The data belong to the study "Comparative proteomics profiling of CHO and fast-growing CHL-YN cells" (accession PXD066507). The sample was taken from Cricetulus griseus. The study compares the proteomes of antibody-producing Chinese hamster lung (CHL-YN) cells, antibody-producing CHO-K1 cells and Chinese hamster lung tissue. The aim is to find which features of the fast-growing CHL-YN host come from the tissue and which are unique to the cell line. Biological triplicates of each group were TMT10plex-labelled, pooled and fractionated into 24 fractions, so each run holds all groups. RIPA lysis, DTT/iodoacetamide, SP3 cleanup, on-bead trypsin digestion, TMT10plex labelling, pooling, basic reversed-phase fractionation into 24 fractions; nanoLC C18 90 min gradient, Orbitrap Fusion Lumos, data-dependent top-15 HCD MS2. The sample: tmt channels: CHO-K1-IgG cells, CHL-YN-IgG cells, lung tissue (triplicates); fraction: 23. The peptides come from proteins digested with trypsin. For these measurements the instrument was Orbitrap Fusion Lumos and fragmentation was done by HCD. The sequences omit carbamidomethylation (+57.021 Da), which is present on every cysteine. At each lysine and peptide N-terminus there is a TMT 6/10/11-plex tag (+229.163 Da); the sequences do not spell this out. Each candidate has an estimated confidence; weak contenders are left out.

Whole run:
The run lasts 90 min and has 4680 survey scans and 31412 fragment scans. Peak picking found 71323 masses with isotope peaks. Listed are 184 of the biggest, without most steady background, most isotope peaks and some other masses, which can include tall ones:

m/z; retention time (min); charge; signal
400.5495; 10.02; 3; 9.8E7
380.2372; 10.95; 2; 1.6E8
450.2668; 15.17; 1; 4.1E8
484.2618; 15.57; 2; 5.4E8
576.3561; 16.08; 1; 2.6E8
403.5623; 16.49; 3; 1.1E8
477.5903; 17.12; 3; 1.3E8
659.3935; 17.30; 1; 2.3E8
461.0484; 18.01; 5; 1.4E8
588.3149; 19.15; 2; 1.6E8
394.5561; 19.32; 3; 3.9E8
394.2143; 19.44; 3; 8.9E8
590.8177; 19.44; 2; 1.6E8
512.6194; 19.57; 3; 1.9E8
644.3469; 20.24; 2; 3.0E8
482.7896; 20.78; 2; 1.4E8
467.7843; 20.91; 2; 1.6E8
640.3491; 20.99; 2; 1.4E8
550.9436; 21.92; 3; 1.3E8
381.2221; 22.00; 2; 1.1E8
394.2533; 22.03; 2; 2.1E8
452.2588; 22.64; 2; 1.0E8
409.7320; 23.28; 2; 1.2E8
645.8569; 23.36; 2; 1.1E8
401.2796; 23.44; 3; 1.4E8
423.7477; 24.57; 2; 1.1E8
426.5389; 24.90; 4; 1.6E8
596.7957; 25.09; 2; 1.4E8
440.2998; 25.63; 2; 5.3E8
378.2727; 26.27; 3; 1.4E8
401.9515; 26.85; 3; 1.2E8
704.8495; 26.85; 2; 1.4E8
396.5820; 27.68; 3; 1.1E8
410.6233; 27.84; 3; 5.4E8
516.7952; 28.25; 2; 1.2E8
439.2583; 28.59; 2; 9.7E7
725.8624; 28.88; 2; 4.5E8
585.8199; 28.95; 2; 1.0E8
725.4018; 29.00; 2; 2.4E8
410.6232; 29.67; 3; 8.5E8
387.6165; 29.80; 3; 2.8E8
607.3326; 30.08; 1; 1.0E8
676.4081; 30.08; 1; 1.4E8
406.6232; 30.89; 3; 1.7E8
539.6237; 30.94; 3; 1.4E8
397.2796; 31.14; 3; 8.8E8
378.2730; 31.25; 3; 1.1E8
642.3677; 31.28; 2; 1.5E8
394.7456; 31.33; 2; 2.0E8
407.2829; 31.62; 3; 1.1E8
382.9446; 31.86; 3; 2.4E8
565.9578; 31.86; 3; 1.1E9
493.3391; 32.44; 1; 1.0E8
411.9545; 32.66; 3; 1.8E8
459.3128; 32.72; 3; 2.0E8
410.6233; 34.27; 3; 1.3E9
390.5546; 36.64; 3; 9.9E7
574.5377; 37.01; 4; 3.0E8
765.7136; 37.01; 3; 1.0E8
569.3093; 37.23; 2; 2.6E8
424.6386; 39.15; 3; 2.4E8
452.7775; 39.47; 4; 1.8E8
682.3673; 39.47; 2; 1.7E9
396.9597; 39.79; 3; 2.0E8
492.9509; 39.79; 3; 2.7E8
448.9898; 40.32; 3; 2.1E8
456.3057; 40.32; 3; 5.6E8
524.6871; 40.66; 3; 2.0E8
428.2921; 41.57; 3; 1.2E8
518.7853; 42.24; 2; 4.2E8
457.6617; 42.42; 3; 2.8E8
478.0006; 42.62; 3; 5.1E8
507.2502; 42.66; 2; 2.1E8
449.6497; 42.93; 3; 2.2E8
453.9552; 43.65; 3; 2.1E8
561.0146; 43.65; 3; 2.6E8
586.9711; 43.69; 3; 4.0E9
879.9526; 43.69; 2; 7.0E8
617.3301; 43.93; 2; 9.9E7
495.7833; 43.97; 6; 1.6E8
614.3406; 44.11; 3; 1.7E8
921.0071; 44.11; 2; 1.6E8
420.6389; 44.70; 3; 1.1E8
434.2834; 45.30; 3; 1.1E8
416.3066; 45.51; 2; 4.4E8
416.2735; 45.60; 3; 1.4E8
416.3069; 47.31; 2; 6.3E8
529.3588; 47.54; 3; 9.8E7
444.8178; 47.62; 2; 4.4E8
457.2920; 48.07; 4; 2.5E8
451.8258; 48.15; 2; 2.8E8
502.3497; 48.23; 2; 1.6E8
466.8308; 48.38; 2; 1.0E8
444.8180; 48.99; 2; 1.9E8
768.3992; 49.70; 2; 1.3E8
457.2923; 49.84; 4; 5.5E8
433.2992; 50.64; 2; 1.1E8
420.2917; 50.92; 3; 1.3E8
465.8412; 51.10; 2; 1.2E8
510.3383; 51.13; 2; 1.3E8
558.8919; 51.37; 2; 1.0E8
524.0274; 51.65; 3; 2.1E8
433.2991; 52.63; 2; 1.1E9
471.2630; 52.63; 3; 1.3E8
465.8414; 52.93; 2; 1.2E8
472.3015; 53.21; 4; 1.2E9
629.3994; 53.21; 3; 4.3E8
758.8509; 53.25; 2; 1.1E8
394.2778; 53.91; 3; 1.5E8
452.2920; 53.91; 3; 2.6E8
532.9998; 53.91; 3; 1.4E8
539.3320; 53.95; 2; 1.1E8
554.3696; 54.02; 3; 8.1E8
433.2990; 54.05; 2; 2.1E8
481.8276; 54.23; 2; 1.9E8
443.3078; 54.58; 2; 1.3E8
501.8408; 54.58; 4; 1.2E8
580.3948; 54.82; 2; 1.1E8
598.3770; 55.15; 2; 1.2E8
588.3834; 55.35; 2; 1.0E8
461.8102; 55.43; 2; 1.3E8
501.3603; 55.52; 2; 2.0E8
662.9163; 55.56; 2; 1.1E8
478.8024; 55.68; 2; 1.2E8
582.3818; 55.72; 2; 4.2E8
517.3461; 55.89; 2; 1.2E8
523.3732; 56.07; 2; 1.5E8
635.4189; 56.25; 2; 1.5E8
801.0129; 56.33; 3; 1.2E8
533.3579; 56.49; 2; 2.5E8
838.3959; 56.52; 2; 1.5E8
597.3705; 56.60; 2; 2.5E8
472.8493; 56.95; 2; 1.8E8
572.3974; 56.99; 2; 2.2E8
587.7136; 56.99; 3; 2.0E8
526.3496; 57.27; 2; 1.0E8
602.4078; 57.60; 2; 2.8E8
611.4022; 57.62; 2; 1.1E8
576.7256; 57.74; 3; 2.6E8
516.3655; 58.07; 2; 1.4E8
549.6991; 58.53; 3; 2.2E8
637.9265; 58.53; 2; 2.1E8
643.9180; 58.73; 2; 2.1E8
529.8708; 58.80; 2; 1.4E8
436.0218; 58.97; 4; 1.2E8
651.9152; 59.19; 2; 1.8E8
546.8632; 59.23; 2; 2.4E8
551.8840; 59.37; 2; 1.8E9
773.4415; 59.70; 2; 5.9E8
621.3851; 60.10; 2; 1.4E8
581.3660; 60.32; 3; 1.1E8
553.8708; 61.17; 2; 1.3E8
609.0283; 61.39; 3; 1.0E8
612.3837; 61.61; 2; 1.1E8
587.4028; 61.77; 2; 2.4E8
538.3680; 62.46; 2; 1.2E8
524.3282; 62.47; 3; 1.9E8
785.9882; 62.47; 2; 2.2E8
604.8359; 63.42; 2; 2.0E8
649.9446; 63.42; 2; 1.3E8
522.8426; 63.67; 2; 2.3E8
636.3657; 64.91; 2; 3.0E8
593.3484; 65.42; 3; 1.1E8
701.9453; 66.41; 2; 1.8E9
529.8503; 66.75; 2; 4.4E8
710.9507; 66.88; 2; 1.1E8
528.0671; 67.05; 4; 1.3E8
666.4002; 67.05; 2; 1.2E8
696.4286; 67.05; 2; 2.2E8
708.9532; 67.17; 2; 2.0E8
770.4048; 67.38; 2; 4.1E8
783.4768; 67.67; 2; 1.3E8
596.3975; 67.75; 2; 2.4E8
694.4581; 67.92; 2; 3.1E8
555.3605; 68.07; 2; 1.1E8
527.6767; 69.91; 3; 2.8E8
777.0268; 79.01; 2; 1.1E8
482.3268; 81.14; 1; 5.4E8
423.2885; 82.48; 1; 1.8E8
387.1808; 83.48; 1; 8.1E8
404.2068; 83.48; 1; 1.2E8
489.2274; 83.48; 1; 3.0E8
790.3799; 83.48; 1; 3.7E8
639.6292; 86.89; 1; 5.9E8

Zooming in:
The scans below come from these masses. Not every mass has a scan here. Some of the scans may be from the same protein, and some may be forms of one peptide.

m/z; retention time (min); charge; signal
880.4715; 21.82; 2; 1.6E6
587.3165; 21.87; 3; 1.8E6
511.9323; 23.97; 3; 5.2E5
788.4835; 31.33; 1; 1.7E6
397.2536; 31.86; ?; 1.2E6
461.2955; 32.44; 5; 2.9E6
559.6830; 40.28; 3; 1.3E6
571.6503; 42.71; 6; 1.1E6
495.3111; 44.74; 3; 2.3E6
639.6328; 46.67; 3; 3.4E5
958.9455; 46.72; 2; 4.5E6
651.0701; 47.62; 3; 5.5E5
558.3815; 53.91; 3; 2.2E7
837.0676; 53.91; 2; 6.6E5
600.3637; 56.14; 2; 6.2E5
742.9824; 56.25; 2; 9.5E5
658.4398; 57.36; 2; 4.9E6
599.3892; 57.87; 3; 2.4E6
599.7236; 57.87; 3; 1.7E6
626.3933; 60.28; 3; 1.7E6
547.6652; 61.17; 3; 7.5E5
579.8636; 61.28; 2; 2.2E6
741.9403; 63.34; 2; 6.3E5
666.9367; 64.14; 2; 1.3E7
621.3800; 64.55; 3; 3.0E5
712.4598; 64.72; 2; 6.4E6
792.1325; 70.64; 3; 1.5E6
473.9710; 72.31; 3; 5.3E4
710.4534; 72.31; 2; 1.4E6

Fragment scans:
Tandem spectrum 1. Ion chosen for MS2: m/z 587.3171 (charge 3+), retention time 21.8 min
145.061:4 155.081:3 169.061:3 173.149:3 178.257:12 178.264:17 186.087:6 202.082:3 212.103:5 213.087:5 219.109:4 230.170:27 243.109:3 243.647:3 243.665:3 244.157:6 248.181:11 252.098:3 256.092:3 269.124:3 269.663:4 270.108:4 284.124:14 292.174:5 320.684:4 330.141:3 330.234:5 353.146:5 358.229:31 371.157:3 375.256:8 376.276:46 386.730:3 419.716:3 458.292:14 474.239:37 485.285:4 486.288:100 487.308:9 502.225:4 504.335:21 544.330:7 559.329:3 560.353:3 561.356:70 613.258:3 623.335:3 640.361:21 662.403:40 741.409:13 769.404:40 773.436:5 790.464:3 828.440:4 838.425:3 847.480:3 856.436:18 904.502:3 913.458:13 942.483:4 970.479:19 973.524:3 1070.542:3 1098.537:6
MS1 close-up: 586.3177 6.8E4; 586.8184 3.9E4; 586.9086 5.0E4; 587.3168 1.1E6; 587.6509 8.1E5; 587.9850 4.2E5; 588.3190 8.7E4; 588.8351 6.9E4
Likeliest peptide: QQPGESGGQTGQK [0.99]
Fragment assignments:
ion	m/z
int. SG	145.061
int. PG	155.081
int. GQ	186.087
int. SGG	202.082
intact tag	230.170
int. GGQ	243.109
y_2-17^2	244.157
int. PGE	284.124
int. SGGQ	330.141
a_1	330.234
b_1	358.229
int. PGES	371.157
y_1	376.276
y_5-18^2	386.730
a_2	458.292
b_2	486.288
y_2-17	487.308
y_2	504.335
y_3-17	544.330
y_3	561.356
b_4-17	623.335
b_4	640.361
y_4	662.403
a_5	741.409
b_5	769.404
y_5-17	773.436
y_5	790.464
a_6	828.440
b_6-18	838.425
y_6	847.480
b_6	856.436
y_7	904.502
b_7	913.458
a_8	942.483
b_8	970.479
y_8-18	973.524
a_9	1070.542
b_9	1098.537

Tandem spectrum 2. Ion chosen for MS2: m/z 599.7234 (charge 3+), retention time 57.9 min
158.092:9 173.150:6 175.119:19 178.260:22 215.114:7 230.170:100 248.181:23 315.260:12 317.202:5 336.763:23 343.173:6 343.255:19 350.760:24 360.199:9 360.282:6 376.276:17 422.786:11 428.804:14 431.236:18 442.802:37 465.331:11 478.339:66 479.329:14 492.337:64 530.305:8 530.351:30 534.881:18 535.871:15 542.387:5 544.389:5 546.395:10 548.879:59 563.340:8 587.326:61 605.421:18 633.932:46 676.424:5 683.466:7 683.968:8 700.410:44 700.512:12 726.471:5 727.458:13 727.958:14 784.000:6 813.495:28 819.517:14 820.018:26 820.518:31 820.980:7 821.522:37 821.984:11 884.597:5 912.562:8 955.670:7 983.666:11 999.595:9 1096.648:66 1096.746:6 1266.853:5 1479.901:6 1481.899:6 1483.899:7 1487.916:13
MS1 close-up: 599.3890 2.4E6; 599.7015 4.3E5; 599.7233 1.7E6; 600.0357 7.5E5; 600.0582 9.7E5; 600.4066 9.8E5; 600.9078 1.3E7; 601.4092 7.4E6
Likeliest peptide: LKPSVIIGVAGAGR at M+1 [0.99]
Fragment assignments:
ion	m/z
y_1-17	158.092
y_1	175.119
y_2-17	215.114
intact tag	230.170
a_1	315.260
y_4-17	343.173
b_1	343.255
b_2^2	350.760
y_4	360.199
y_5	431.236
b_4^2	442.802
b_5^2	492.337
y_6	530.305
b_6^2	548.879
y_7	587.326
b_7^2	605.421
b_8^2	633.932
b_9^2	683.466
b_9^2 13C	683.968
y_8	700.410
b_2	700.512
y_13^2	727.458
y_13^2 13C	727.958
y_9	813.495
b_4	884.597
y_10	912.562
a_5	955.670
b_5	983.666
y_11	999.595
y_12	1096.648
b_6	1096.746
b_8	1266.853

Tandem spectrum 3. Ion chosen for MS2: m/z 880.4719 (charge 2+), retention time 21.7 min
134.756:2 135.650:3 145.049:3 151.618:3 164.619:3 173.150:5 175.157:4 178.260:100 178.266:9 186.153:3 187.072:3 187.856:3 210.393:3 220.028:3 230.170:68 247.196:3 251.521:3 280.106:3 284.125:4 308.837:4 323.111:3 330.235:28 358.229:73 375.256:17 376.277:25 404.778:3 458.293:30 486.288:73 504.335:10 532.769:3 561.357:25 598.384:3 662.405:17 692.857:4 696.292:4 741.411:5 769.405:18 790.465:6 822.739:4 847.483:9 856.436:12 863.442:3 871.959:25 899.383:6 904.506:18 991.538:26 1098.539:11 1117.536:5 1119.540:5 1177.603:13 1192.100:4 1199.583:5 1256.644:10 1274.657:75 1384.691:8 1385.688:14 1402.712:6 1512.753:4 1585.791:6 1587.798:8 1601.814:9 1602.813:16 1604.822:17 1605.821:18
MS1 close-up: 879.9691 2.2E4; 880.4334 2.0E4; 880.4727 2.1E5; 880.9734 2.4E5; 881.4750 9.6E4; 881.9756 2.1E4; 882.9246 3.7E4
The same neutral mass as scan 1, in a different charge state and at about the same time. Recurring here: that scan's b_9, y_1, y_2, y_3, y_4, y_5, y_6 and y_7.
Likeliest peptide: QQPGESGGQTGQK [0.99]
Fragment assignments:
ion	m/z
int. GE	187.072
intact tag	230.170
int. PGE	284.125
a_1	330.235
b_1	358.229
y_1	376.277
a_2	458.293
b_2	486.288
y_2	504.335
y_3	561.357
y_4	662.405
y_12-18^2	692.857
a_5	741.411
b_5	769.405
y_5	790.465
y_6	847.483
b_6	856.436
prec-17^2	871.959
y_7	904.506
y_8	991.538
b_9	1098.539
y_10	1177.603
b_10	1199.583
y_11-18	1256.644
y_11	1274.657
y_12-17	1385.688
y_12	1402.712

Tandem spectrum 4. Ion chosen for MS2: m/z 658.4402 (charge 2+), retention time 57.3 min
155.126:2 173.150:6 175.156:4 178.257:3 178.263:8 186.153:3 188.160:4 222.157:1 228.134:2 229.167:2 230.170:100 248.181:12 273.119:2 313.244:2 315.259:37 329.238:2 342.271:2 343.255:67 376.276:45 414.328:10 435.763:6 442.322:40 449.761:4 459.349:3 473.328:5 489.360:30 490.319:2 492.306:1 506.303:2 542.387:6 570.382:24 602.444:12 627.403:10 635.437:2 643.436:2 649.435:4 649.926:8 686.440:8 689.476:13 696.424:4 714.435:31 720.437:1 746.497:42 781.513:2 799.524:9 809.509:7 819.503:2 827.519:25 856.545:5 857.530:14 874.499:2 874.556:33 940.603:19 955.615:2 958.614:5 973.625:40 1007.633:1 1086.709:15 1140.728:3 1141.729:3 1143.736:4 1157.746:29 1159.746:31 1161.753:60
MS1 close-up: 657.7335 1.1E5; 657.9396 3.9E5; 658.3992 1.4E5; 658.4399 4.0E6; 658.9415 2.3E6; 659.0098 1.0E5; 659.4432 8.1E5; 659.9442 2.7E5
Likeliest peptide: LVQGSILK [0.99]
Fragment assignments:
ion	m/z
int. VQ	228.134
intact tag	230.170
int. QGS	273.119
a_1	315.259
b_1	343.255
y_1	376.276
a_2	414.328
b_2	442.322
y_2	489.360
a_3	542.387
b_3	570.382
y_3	602.444
b_4	627.403
prec-18^2	649.435
prec-17^2	649.926
a_5	686.440
y_4	689.476
b_5-18	696.424
b_5	714.435
y_5	746.497
a_6	799.524
b_6-18	809.509
b_6	827.519
y_6-18	856.545
y_6-17	857.530
y_6	874.556
b_7	940.603
y_7-18	955.615
y_7	973.625

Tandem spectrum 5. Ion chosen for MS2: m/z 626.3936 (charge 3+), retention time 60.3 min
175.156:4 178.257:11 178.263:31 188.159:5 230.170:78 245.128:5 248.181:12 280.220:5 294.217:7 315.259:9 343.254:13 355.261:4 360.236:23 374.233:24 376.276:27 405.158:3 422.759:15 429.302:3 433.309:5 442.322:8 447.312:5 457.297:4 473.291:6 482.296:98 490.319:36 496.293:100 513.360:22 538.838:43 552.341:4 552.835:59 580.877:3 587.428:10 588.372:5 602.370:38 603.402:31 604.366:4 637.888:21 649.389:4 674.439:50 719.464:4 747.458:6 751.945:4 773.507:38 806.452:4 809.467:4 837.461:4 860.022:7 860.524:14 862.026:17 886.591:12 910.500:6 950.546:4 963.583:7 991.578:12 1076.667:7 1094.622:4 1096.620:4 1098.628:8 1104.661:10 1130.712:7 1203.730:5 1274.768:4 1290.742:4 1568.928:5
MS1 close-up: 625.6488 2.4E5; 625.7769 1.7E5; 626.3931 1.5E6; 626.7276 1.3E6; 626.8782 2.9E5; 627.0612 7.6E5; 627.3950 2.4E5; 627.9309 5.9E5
Likeliest peptide: KCPFIVALNK [0.99]
Fragment assignments:
ion	m/z
intact tag	230.170
int. PF	245.128
b_1^2	294.217
b_2^2	374.233
y_1	376.276
int. CPF	405.158
b_3^2	422.759
y_2-17	473.291
y_2	490.319
b_4^2	496.293
b_5^2	552.835
b_1	587.428
b_6^2	602.370
y_3	603.402
b_7^2	637.888
y_4	674.439
a_2	719.464
b_2	747.458
y_5	773.507
y_6	886.591
a_4	963.583
b_4	991.578
a_5	1076.667
b_5	1104.661
y_8	1130.712
b_6	1203.730
b_7	1274.768
y_9	1290.742

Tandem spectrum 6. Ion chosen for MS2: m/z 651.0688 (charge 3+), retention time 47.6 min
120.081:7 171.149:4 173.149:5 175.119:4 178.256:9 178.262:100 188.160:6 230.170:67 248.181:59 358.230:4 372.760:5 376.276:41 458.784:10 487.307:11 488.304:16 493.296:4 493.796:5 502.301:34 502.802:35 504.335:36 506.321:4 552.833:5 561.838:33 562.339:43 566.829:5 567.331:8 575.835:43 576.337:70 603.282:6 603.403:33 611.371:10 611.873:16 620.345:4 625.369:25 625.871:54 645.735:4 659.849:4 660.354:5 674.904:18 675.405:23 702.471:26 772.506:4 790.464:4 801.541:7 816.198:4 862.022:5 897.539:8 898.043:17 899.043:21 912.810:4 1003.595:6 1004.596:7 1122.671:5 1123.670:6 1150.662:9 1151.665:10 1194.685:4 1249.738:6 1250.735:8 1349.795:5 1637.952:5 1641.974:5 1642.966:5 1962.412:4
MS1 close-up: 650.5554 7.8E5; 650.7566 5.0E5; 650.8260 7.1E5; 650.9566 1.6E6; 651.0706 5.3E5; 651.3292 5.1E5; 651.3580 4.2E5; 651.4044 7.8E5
Likeliest peptide: GKGASGSFVVVQK [0.99]
Fragment assignments:
ion	m/z
imm. F	120.081
intact tag	230.170
y_1	376.276
b_6^2	458.784
y_2-17	487.307
b_7-18^2	493.296
b_7^2	502.301
b_7^2 13C	502.802
y_2	504.335
b_8-18^2	566.829
b_8^2	575.835
y_3	603.403
b_9^2	625.369
y_10^2	625.871
b_10^2	674.904
b_10^2 13C	675.405
y_4	702.471
b_4	772.506
y_5	801.541
b_7	1003.595
b_7 13C	1004.596
a_8	1122.671
a_8 13C	1123.670
b_8	1150.662
b_8 13C	1151.665
b_9	1249.738
y_10	1250.735

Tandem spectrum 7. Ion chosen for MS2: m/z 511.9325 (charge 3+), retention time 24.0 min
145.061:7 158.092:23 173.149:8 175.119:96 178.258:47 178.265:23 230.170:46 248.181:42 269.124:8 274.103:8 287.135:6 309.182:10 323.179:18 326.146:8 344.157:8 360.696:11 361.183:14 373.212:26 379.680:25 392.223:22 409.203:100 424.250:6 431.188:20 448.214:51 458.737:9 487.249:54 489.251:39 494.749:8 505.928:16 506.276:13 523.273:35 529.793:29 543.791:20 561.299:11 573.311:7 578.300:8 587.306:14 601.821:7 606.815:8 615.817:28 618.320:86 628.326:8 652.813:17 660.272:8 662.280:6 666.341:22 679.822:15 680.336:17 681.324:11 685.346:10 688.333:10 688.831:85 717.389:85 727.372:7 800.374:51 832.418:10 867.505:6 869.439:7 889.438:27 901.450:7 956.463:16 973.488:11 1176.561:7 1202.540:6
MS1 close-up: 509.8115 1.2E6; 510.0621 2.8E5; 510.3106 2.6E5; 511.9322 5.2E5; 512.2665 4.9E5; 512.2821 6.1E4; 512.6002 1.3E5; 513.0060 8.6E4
Likeliest peptide: SGDRGDVGISGER [0.99]
Fragment assignments:
ion	m/z
int. SG	145.061
y_1-17	158.092
y_1	175.119
intact tag	230.170
int. SGE	274.103
y_2-17	287.135
b_4^2	323.179
y_3-17	344.157
y_3	361.183
b_6^2	409.203
y_4-17	431.188
y_4	448.214
b_7^2	458.737
b_8^2	487.249
b_3	489.251
prec-18^3	505.928
y_10^2	523.273
b_9^2	543.791
y_5	561.299
b_10-18^2	578.300
b_10^2	587.306
b_11-18^2	606.815
b_11^2	615.817
y_6	618.320
b_4-17	628.326
b_12^2	680.336
b_5-17	685.346
y_7	717.389
b_6-17	800.374
y_8	832.418
y_9	889.438
b_8-17	956.463
b_8	973.488

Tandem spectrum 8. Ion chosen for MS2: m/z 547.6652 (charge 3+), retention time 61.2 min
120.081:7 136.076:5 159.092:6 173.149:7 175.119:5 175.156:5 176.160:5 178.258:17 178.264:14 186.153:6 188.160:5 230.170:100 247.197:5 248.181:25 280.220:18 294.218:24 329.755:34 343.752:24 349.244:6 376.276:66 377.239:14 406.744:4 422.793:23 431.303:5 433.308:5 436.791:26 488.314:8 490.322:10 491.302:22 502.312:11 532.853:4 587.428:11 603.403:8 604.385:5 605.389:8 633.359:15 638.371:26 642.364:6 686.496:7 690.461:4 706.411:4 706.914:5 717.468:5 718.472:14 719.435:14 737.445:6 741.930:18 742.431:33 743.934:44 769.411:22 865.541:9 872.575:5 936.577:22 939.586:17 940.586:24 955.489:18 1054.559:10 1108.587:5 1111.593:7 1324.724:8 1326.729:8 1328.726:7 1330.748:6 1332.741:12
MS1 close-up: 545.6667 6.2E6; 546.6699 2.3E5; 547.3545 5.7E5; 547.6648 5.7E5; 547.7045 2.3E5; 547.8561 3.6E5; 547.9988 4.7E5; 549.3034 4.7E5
Likeliest peptide: KVWMFDK [0.99]
Fragment assignments:
ion	m/z
imm. F	120.081
imm. W	159.092
intact tag	230.170
b_1^2	294.218
b_2^2	343.752
y_1	376.276
b_3^2	436.791
y_2	491.302
b_4^2	502.312
b_1	587.428
b_6^2	633.359
y_3	638.371
b_2	686.496
y_4	769.411
b_3	872.575
y_5	955.489
y_6	1054.559

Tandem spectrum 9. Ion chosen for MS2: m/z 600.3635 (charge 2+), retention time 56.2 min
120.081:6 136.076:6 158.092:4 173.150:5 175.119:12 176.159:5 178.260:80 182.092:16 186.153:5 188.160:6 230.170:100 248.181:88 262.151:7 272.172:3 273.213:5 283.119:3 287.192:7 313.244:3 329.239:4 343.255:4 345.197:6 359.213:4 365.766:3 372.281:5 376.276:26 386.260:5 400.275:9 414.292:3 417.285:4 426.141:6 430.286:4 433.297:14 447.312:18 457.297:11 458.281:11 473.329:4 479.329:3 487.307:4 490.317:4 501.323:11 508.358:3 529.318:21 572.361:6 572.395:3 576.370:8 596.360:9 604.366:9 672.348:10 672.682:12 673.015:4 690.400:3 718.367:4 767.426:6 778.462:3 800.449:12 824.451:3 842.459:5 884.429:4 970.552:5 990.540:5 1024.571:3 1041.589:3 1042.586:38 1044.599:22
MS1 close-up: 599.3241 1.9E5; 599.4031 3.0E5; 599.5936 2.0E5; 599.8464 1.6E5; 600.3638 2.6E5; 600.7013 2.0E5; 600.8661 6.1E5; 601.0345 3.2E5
Likeliest peptide: GLGFYGK [0.99]
Fragment assignments:
ion	m/z
imm. F	120.081
imm. Y	136.076
intact tag	230.170
b_1	287.192
a_2	372.281
y_1	376.276
b_2	400.275
y_2	433.297
b_3	457.297
a_4	576.370
y_3	596.360
b_4	604.366
b_5	767.426
y_5	800.449
b_6	824.451

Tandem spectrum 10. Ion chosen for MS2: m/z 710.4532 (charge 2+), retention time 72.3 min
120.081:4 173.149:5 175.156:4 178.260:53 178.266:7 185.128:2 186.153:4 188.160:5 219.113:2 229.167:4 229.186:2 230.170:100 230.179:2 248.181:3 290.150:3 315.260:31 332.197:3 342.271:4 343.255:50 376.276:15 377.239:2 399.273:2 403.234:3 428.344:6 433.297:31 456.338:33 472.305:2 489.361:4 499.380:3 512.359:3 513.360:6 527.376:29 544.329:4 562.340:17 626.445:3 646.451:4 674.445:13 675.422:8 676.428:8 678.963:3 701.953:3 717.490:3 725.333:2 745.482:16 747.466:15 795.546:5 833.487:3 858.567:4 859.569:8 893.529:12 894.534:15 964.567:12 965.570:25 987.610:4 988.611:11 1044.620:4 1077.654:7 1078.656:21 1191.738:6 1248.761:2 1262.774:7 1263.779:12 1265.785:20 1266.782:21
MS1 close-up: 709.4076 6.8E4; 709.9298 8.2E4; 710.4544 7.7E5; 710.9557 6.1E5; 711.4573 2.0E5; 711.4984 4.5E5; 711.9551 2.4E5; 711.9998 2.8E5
Likeliest peptide: IIAFALEGK [0.99]
Fragment assignments:
ion	m/z
imm. F	120.081
int. IA	185.128
int. AF	219.113
intact tag	230.170
int. AFA	290.150
a_1	315.260
int. IAF	332.197
b_1	343.255
y_1	376.276
int. IAFA	403.234
a_2	428.344
y_2	433.297
b_2	456.338
a_3	499.380
b_3	527.376
y_3-18	544.329
y_3	562.340
a_4	646.451
b_4	674.445
y_4	675.422
a_5	717.490
b_5	745.482
b_6	858.567
y_6	893.529
y_7	964.567
b_7	987.610
y_8	1077.654

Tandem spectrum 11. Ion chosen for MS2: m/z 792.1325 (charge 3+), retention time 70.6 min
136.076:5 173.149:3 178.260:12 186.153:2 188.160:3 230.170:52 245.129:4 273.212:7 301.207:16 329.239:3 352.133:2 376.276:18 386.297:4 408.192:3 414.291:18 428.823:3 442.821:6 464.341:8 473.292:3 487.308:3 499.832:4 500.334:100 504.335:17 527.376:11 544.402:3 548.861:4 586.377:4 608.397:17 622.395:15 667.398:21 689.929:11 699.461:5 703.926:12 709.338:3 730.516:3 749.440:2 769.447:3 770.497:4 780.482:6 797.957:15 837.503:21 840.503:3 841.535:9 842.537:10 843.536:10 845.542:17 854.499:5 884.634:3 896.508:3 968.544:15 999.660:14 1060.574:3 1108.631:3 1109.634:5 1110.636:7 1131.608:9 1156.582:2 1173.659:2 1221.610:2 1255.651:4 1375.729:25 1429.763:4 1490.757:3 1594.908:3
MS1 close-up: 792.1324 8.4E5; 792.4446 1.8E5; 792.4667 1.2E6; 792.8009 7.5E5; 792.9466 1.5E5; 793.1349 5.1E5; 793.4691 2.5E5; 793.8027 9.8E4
Likeliest peptide: ALLKDPFYMGLYQK [0.99]
Fragment assignments:
ion	m/z
imm. Y	136.076
intact tag	230.170
int. PF	245.129
a_1	273.212
b_1	301.207
int. YMG	352.133
y_1	376.276
a_2	386.297
int. PFY	408.192
b_2	414.291
b_4^2	442.821
int. KD	473.292
y_2-17	487.308
b_5^2	500.334
y_2	504.335
b_3	527.376
b_6^2	548.861
int. LKD	586.377
b_7^2	622.395
y_3	667.398
int. LLKD	699.461
b_8^2	703.926
int. PFYMGL	709.338
b_9^2	769.447
y_4	780.482
b_10^2	797.957
y_5	837.503
b_11^2	854.499
b_4	884.634
y_6	968.544
b_5	999.660
y_7	1131.608
y_9	1375.729
y_10	1490.757
b_10	1594.908

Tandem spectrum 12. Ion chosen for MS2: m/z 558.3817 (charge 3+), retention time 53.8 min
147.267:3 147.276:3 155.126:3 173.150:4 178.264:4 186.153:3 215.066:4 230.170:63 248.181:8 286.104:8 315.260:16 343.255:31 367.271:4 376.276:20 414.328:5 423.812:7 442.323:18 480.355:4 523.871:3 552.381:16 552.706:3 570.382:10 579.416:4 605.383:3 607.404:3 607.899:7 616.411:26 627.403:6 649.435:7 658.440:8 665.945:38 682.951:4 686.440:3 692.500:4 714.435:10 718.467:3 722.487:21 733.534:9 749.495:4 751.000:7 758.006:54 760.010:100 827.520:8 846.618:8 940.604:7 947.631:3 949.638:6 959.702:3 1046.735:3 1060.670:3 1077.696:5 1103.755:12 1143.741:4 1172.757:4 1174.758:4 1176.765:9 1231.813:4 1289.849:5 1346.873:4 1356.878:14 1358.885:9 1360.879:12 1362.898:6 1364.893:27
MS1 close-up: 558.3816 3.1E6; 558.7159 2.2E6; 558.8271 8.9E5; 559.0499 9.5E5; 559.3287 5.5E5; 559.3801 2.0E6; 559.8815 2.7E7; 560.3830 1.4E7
Compared with scan 4, the neutral mass is about 357.26 Da heavier. Shared peaks include that scan's b_1, b_2, b_3, b_4, b_5, b_6, b_7 and y_1. Shifted by that mass: scan 4's y_2 to 846.618 (y_3 here), y_3 to 959.702 (y_4 here), y_4 to 1046.735 (y_5 here), y_5 to 1103.755 (y_6 here), y_6 to 1231.813 (y_7 here).
Likeliest peptide: LVQGSILKK [0.99]
Fragment assignments:
ion	m/z
intact tag	230.170
a_1	315.260
b_1	343.255
y_2^2	367.271
y_1	376.276
a_2	414.328
y_3^2	423.812
b_2	442.323
y_4^2	480.355
y_5^2	523.871
y_6^2	552.381
prec-17^3	552.706
b_3	570.382
y_7-18^2	607.404
y_7-17^2	607.899
y_7^2	616.411
b_4	627.403
b_8^2	649.435
y_8^2	665.945
a_5	686.440
b_5	714.435
y_2	733.534
b_6	827.520
y_3	846.618
b_7	940.604
y_4	959.702
y_5	1046.735
y_6	1103.755
y_7	1231.813

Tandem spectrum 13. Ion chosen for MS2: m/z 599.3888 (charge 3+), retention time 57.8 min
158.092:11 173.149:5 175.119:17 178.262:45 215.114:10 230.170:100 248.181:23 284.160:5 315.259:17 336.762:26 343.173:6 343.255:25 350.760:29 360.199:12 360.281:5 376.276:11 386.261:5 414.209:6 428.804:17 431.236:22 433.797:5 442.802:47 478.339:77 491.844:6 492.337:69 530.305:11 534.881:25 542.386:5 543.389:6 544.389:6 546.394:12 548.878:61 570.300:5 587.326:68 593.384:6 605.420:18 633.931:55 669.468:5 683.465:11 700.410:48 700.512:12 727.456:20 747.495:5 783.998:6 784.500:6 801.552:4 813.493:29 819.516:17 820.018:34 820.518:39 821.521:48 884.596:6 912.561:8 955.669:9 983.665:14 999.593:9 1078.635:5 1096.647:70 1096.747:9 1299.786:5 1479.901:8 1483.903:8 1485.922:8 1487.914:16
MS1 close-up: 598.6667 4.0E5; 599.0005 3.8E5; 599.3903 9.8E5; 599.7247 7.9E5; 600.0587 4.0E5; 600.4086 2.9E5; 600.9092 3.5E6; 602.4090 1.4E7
Likeliest peptide: LKPSVIIGVAGAGR [0.99]
Fragment assignments:
ion	m/z
y_1-17	158.092
y_1	175.119
y_2-17	215.114
intact tag	230.170
int. PSV	284.160
a_1	315.259
y_4-17	343.173
b_1	343.255
b_2^2	350.760
y_4	360.199
y_5-17	414.209
y_5	431.236
b_4-18^2	433.797
b_4^2	442.802
b_5^2	492.337
y_6	530.305
b_6^2	548.878
y_7-17	570.300
y_7	587.326
prec-18^3	593.384
b_7^2	605.420
b_8^2	633.931
b_9^2	683.465
y_8	700.410
b_2	700.512
y_13^2	727.456
b_11^2	747.495
y_9	813.493
b_4	884.596
y_10	912.561
a_5	955.669
b_5	983.665
y_11	999.593
y_12-18	1078.635
y_12	1096.647
b_6	1096.747

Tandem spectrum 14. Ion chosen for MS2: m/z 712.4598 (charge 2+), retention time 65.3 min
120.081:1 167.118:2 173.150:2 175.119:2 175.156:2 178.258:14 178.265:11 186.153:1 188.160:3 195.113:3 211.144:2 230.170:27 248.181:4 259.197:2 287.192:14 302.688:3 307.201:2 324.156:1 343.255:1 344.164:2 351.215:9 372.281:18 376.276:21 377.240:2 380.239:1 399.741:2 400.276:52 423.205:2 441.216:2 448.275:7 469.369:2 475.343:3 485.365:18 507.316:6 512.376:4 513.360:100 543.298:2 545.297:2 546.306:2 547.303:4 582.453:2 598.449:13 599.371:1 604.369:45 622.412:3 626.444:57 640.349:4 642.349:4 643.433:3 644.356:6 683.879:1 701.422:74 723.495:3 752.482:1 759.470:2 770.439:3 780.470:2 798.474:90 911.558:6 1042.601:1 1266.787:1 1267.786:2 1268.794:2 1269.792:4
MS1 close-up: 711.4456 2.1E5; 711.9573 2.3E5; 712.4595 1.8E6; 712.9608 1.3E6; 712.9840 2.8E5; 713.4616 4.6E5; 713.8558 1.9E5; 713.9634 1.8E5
Likeliest peptide: GLLLPPPMK [0.99]
Fragment assignments:
ion	m/z
int. PP-28	167.118
int. PP	195.113
int. LP	211.144
intact tag	230.170
a_1	259.197
b_1	287.192
y_4^2	351.215
a_2	372.281
y_1	376.276
y_5^2	399.741
b_2	400.276
int. PPPM	423.205
a_3	485.365
y_2	507.316
b_3	513.360
a_4	598.449
y_3	604.369
b_4	626.444
y_4	701.422
b_5	723.495
y_5	798.474
y_6	911.558

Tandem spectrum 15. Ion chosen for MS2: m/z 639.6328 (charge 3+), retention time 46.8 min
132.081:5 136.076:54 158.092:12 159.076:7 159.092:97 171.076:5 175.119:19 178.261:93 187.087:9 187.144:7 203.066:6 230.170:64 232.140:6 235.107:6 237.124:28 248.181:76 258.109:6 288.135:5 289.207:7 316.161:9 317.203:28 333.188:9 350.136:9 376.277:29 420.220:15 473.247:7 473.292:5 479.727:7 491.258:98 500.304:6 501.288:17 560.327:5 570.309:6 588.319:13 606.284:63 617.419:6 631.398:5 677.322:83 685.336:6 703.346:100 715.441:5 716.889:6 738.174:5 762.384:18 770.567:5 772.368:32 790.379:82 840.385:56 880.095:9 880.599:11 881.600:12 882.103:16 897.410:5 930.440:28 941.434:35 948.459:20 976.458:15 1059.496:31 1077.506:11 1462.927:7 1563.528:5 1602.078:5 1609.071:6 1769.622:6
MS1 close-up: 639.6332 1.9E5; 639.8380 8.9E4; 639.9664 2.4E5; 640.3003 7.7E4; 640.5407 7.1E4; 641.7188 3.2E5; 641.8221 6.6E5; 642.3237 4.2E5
Likeliest peptide: SPSSDSWTYADASTGR [0.99]
Fragment assignments:
ion	m/z
imm. Y	136.076
y_1-17	158.092
int. AS	159.076
imm. W	159.092
y_1	175.119
int. SD	203.066
intact tag	230.170
y_2	232.140
int. YA	235.107
int. ADA	258.109
int. WT	288.135
a_1	289.207
y_3-17	316.161
b_1	317.203
y_3	333.188
int. YAD	350.136
y_4	420.220
y_5-18	473.247
a_3	473.292
y_5	491.258
b_3	501.288
a_4	560.327
b_4-18	570.309
b_4	588.319
y_6	606.284
y_7	677.322
b_5-18	685.336
b_5	703.346
a_6	762.384
b_6-18	772.368
b_6	790.379
y_8	840.385
y_9	941.434
a_7	948.459
b_7	976.458
b_8-18	1059.496
b_8	1077.506

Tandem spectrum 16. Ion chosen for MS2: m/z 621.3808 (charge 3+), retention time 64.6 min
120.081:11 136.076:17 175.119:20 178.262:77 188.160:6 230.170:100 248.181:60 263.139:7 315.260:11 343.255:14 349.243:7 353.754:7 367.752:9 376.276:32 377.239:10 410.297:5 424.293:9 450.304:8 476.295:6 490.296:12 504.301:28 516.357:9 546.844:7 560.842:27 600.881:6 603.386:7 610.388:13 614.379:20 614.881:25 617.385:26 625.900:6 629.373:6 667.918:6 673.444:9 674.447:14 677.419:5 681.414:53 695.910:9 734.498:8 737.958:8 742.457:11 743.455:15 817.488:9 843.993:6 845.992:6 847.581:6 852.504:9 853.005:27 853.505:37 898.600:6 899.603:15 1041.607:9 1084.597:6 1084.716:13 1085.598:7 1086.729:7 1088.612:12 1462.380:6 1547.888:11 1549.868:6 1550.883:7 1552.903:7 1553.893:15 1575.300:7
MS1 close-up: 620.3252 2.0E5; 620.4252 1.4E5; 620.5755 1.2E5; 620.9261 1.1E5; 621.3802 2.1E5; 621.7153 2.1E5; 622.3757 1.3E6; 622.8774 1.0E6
Likeliest peptide: FSKGEILQIVNR [0.98]
Fragment assignments:
ion	m/z
imm. F	120.081
y_1	175.119
intact tag	230.170
a_1	349.243
b_1	377.239
b_5^2	504.301
b_6^2	560.842
b_7^2	617.385
y_5	629.373
b_8^2	681.414
b_9^2	737.958
y_6	742.457
y_11^2	743.455
y_9	1041.607

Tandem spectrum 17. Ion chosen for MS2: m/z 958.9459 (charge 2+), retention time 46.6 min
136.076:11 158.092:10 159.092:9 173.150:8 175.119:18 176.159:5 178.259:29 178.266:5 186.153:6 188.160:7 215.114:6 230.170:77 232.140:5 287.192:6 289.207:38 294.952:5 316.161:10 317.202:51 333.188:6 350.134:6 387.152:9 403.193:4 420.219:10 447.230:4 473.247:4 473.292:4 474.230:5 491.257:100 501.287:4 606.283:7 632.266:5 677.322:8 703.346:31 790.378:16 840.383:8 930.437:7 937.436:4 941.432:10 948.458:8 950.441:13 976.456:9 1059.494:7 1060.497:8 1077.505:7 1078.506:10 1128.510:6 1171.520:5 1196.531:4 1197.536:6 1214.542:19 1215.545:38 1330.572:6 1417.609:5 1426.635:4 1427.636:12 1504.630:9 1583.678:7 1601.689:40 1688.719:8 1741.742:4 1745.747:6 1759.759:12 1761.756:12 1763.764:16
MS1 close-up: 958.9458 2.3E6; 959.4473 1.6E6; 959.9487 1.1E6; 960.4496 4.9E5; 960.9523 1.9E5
Same neutral mass as scan 15, at another charge and at about the same time. Recurring here: that scan's y_2, y_3, y_4, y_5, y_6, y_7, y_8 and y_9.
Likeliest peptide: SPSSDSWTYADASTGR [0.99]
Fragment assignments:
ion	m/z
imm. Y	136.076
y_1-17	158.092
imm. W	159.092
y_1	175.119
y_2-17	215.114
intact tag	230.170
y_2	232.140
a_1	289.207
y_3-17	316.161
b_1	317.202
y_3	333.188
int. YAD	350.134
int. PSSD	387.152
y_4-17	403.193
y_4	420.219
y_5-18	473.247
a_3	473.292
y_5-17	474.230
y_5	491.257
b_3	501.287
y_6	606.283
y_7	677.322
b_5	703.346
b_6	790.378
y_8	840.383
y_9	941.432
a_7	948.458
b_7	976.456
b_8-18	1059.494
b_8-18 13C	1060.497
b_8	1077.505
y_11-18	1196.531
y_11-18 13C	1197.536
y_11	1214.542
b_11	1426.635

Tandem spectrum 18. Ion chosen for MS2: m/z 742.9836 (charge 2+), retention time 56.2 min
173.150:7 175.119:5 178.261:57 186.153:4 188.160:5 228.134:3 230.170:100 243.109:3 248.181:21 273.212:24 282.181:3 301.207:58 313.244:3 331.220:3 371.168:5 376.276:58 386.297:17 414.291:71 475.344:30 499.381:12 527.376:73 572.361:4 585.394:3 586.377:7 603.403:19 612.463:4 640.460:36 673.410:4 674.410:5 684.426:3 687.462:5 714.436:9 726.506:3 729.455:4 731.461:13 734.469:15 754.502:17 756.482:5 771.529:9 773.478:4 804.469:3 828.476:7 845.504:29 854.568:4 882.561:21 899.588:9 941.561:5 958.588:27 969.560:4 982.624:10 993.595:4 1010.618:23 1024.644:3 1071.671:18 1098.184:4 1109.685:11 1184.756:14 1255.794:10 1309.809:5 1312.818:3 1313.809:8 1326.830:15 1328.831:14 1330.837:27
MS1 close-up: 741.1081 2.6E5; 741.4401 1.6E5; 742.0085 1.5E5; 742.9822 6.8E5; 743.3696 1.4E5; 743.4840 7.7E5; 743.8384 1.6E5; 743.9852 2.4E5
Likeliest peptide: ALLLNQQVK [0.99]
Fragment assignments:
ion	m/z
int. LN	228.134
intact tag	230.170
int. NQ	243.109
a_1	273.212
b_1	301.207
int. NQQ	371.168
y_1	376.276
a_2	386.297
b_2	414.291
y_2	475.344
a_3	499.381
b_3	527.376
y_3-18	585.394
y_3-17	586.377
y_3	603.403
a_4	612.463
b_4	640.460
y_4-17	714.436
a_5	726.506
y_4	731.461
prec-17^2	734.469
b_5	754.502
y_5-17	828.476
y_5	845.504
a_6	854.568
b_6	882.561
y_6-17	941.561
y_6	958.588
a_7	982.624
b_7-17	993.595
b_7	1010.618
y_7	1071.671
b_8	1109.685
y_8	1184.756

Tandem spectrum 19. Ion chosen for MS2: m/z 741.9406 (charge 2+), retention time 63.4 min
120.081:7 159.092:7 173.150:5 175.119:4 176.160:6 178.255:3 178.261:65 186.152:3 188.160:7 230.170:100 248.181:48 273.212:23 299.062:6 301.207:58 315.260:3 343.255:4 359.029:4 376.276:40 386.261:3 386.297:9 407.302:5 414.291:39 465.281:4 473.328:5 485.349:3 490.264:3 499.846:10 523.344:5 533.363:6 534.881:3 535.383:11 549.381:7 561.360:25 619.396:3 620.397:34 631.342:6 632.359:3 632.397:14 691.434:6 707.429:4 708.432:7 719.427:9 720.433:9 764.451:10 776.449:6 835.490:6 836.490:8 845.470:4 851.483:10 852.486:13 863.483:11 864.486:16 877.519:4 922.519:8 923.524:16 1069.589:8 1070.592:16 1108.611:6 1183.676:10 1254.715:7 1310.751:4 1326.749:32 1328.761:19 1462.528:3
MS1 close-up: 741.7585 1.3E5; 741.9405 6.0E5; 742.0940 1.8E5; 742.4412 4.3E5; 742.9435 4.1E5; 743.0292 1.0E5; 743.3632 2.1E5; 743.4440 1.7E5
Likeliest peptide: AIFASGSPFK [0.99]
Fragment assignments:
ion	m/z
imm. F	120.081
intact tag	230.170
a_1	273.212
b_1	301.207
y_1	376.276
a_2	386.297
b_2	414.291
y_2	523.344
a_3	533.363
b_3	561.360
y_3	620.397
b_4	632.397
a_5	691.434
y_4	707.429
b_5	719.427
y_5	764.451
b_6	776.449
a_7	835.490
b_7-18	845.470
y_6	851.483
b_7	863.483
y_7	922.519
y_8	1069.589

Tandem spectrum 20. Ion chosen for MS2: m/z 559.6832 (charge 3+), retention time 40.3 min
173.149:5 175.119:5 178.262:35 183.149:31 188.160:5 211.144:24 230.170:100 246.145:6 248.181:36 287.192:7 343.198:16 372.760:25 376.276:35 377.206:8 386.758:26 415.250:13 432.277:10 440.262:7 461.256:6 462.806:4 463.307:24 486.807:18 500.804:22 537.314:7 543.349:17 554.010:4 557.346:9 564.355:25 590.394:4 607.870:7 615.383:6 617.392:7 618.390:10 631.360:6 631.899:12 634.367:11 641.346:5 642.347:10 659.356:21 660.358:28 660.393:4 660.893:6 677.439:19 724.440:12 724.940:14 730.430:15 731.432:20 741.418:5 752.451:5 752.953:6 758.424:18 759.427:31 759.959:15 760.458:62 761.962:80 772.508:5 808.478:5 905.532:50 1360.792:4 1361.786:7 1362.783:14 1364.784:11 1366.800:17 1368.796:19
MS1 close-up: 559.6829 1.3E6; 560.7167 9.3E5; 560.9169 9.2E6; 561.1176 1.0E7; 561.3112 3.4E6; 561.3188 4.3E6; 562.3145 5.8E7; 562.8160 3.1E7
Likeliest peptide: GQKPMLTSK [0.99]
Fragment assignments:
ion	m/z
intact tag	230.170
b_1	287.192
y_1	376.276
b_3^2	386.758
b_2	415.250
y_2	463.307
b_5^2	500.804
prec-17^3	554.010
b_6^2	557.346
y_3	564.355
b_7^2	607.870
y_7^2	631.899
y_4	677.439
b_3	772.508
y_5	808.478
y_6	905.532

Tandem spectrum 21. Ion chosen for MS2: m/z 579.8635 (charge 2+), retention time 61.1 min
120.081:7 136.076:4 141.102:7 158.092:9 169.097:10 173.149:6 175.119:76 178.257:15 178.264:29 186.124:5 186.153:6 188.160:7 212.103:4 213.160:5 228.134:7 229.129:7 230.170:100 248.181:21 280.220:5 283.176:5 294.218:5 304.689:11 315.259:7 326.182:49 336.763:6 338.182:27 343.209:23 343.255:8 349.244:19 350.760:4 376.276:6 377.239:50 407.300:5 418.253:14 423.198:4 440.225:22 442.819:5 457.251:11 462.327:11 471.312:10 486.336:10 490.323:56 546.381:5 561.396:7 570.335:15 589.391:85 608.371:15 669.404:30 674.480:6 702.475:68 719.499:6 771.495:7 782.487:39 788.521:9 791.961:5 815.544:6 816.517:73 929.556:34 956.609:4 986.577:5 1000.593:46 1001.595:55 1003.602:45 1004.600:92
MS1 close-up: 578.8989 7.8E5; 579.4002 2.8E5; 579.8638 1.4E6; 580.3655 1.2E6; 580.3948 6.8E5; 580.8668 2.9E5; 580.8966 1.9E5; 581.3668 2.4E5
Likeliest peptide: FIVLNPAR [0.99]
Fragment assignments:
ion	m/z
imm. F	120.081
int. PA-28	141.102
y_1-17	158.092
int. PA	169.097
y_1	175.119
int. NP	212.103
int. IV	213.160
int. LN	228.134
y_4^2	229.129
intact tag	230.170
y_3-17	326.182
y_3	343.209
a_1	349.244
b_1	377.239
y_4-17	440.225
y_4	457.251
a_2	462.327
b_2	490.323
a_3	561.396
y_5	570.335
b_3	589.391
y_6	669.404
a_4	674.480
b_4	702.475
y_7	782.487
a_5	788.521
b_5	816.517

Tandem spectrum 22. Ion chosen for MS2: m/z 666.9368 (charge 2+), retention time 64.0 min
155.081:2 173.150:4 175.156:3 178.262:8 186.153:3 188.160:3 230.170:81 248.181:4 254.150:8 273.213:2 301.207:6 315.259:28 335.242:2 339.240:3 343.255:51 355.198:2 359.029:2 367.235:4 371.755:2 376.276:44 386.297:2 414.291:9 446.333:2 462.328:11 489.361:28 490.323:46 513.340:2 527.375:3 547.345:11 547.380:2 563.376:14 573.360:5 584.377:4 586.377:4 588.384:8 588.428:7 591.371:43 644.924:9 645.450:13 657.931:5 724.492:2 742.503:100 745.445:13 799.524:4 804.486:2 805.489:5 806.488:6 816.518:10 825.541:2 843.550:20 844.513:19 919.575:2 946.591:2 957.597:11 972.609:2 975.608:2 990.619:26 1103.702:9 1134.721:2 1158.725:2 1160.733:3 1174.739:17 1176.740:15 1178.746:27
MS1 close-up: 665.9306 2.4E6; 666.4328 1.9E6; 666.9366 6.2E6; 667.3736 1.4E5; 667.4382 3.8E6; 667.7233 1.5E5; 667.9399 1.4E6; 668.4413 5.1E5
Likeliest peptide: LFTPGVIK [0.99]
Fragment assignments:
ion	m/z
int. PG	155.081
intact tag	230.170
int. PGV	254.150
a_1	315.259
b_1	343.255
int. TPGV	355.198
int. PGVI	367.235
y_5^2	371.755
y_1	376.276
a_2	462.328
y_2	489.361
b_2	490.323
a_3	563.376
b_3-18	573.360
y_3	588.428
b_3	591.371
y_4	645.450
prec-18^2	657.931
y_5	742.503
b_5	745.445
a_6	816.518
y_6-18	825.541
y_6	843.550
b_6	844.513
b_7	957.597
y_7-18	972.609
y_7	990.619

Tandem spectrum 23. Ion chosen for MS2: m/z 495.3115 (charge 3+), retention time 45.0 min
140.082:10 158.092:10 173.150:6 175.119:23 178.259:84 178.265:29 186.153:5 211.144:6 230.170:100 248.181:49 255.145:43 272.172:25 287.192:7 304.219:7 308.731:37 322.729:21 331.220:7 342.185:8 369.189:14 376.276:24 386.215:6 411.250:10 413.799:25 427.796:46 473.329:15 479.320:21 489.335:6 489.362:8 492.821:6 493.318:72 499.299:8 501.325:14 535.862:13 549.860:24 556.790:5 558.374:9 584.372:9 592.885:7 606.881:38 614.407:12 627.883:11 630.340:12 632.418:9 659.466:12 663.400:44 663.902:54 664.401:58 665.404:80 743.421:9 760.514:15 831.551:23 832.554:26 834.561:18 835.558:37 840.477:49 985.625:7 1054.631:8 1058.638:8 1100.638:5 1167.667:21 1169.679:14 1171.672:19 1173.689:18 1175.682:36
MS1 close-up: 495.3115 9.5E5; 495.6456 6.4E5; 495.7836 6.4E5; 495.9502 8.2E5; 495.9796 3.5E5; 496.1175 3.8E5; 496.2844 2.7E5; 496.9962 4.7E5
Likeliest peptide: GKPLMLNPR [0.99]
Fragment assignments:
ion	m/z
y_1-17	158.092
y_1	175.119
intact tag	230.170
y_2-17	255.145
y_2	272.172
b_1	287.192
b_2^2	322.729
int. PLM	342.185
y_3-17	369.189
y_3	386.215
b_4^2	427.796
b_5^2	493.318
y_4	499.299
b_6^2	549.860
b_7^2	606.881
y_5	630.340
y_6	743.421
y_7	840.477
b_5	985.625

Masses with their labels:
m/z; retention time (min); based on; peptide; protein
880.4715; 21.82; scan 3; QQPGESGGQTGQK; Tgoln2
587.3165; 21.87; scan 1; QQPGESGGQTGQK; Tgoln2
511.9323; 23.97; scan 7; SGDRGDVGISGER; Col4a2
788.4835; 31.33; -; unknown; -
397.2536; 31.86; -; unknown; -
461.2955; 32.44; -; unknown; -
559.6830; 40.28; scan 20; GQKPMLTSK; Tgoln2
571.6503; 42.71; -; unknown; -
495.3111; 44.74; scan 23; GKPLMLNPR; Me2
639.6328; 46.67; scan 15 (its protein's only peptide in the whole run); SPSSDSWTYADASTGR; Arfgap1 (rests on one peptide)
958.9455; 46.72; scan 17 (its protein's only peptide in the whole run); SPSSDSWTYADASTGR; Arfgap1 (rests on one peptide)
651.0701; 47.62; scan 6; GKGASGSFVVVQK; Hp1bp3
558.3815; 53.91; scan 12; LVQGSILKK; PCNA
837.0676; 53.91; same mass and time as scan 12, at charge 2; LVQGSILKK; PCNA
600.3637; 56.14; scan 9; GLGFYGK; Col4a2
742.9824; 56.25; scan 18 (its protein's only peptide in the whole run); ALLLNQQVK; Phosphodiesterase 4D interacting protein (myomegalin) (A0A8C2MZ62) (rests on one peptide)
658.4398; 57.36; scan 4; LVQGSILK; PCNA
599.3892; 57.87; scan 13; LKPSVIIGVAGAGR; Me2
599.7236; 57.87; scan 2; LKPSVIIGVAGAGR at M+1; Me2
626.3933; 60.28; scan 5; KCPFIVALNK; Eif5b
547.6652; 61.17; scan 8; KVWMFDK; Me2
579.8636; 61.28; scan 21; FIVLNPAR; Pals2
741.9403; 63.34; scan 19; AIFASGSPFK; a variant or close relative of Me2
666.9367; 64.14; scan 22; LFTPGVIK; Me2
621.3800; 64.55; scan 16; FSKGEILQIVNR; Pals2
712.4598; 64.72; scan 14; GLLLPPPMK; Eif5b
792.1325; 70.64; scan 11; ALLKDPFYMGLYQK; Me2
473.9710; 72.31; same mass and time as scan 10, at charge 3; IIAFALEGK; Tgoln2
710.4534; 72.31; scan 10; IIAFALEGK; Tgoln2

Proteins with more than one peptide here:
- Scans 1, 3, 10 and 20: 3 peptides of Trans-Golgi network integral membrane protein 2 (Tgoln2, A0A9J7GGY1). These scans cover residues 265-277, 473-481 and 596-604 of its 624 residues.
- Scans 2, 8, 11, 13, 19, 22 and 23: 6 peptides of Malic enzyme (Me2, A0A9J7FCB0) or of its close relatives.
- Scans 4 and 12: 2 peptides of Proliferating cell nuclear antigen (PCNA, P57761). These scans cover residues 6-14 of its 261 residues.
- Scans 5 and 14: 2 peptides of Eukaryotic translation initiation factor 5B (Eif5b, A0A8C2LV21). These scans cover residues 745-754 and 900-908 of its 1217 residues.
- Scans 7 and 9: 2 peptides of Collagen alpha-2(IV) chain isoform X2 (Col4a2, A0A9J7HDF7). These scans cover residues 232-238 and 881-893 of its 1707 residues.
- Scans 16 and 21: 2 peptides of MAGUK p55 subfamily member 2 (Pals2, A0A8C2M6D2). These scans cover residues 260-271 and 375-382 of its 557 residues.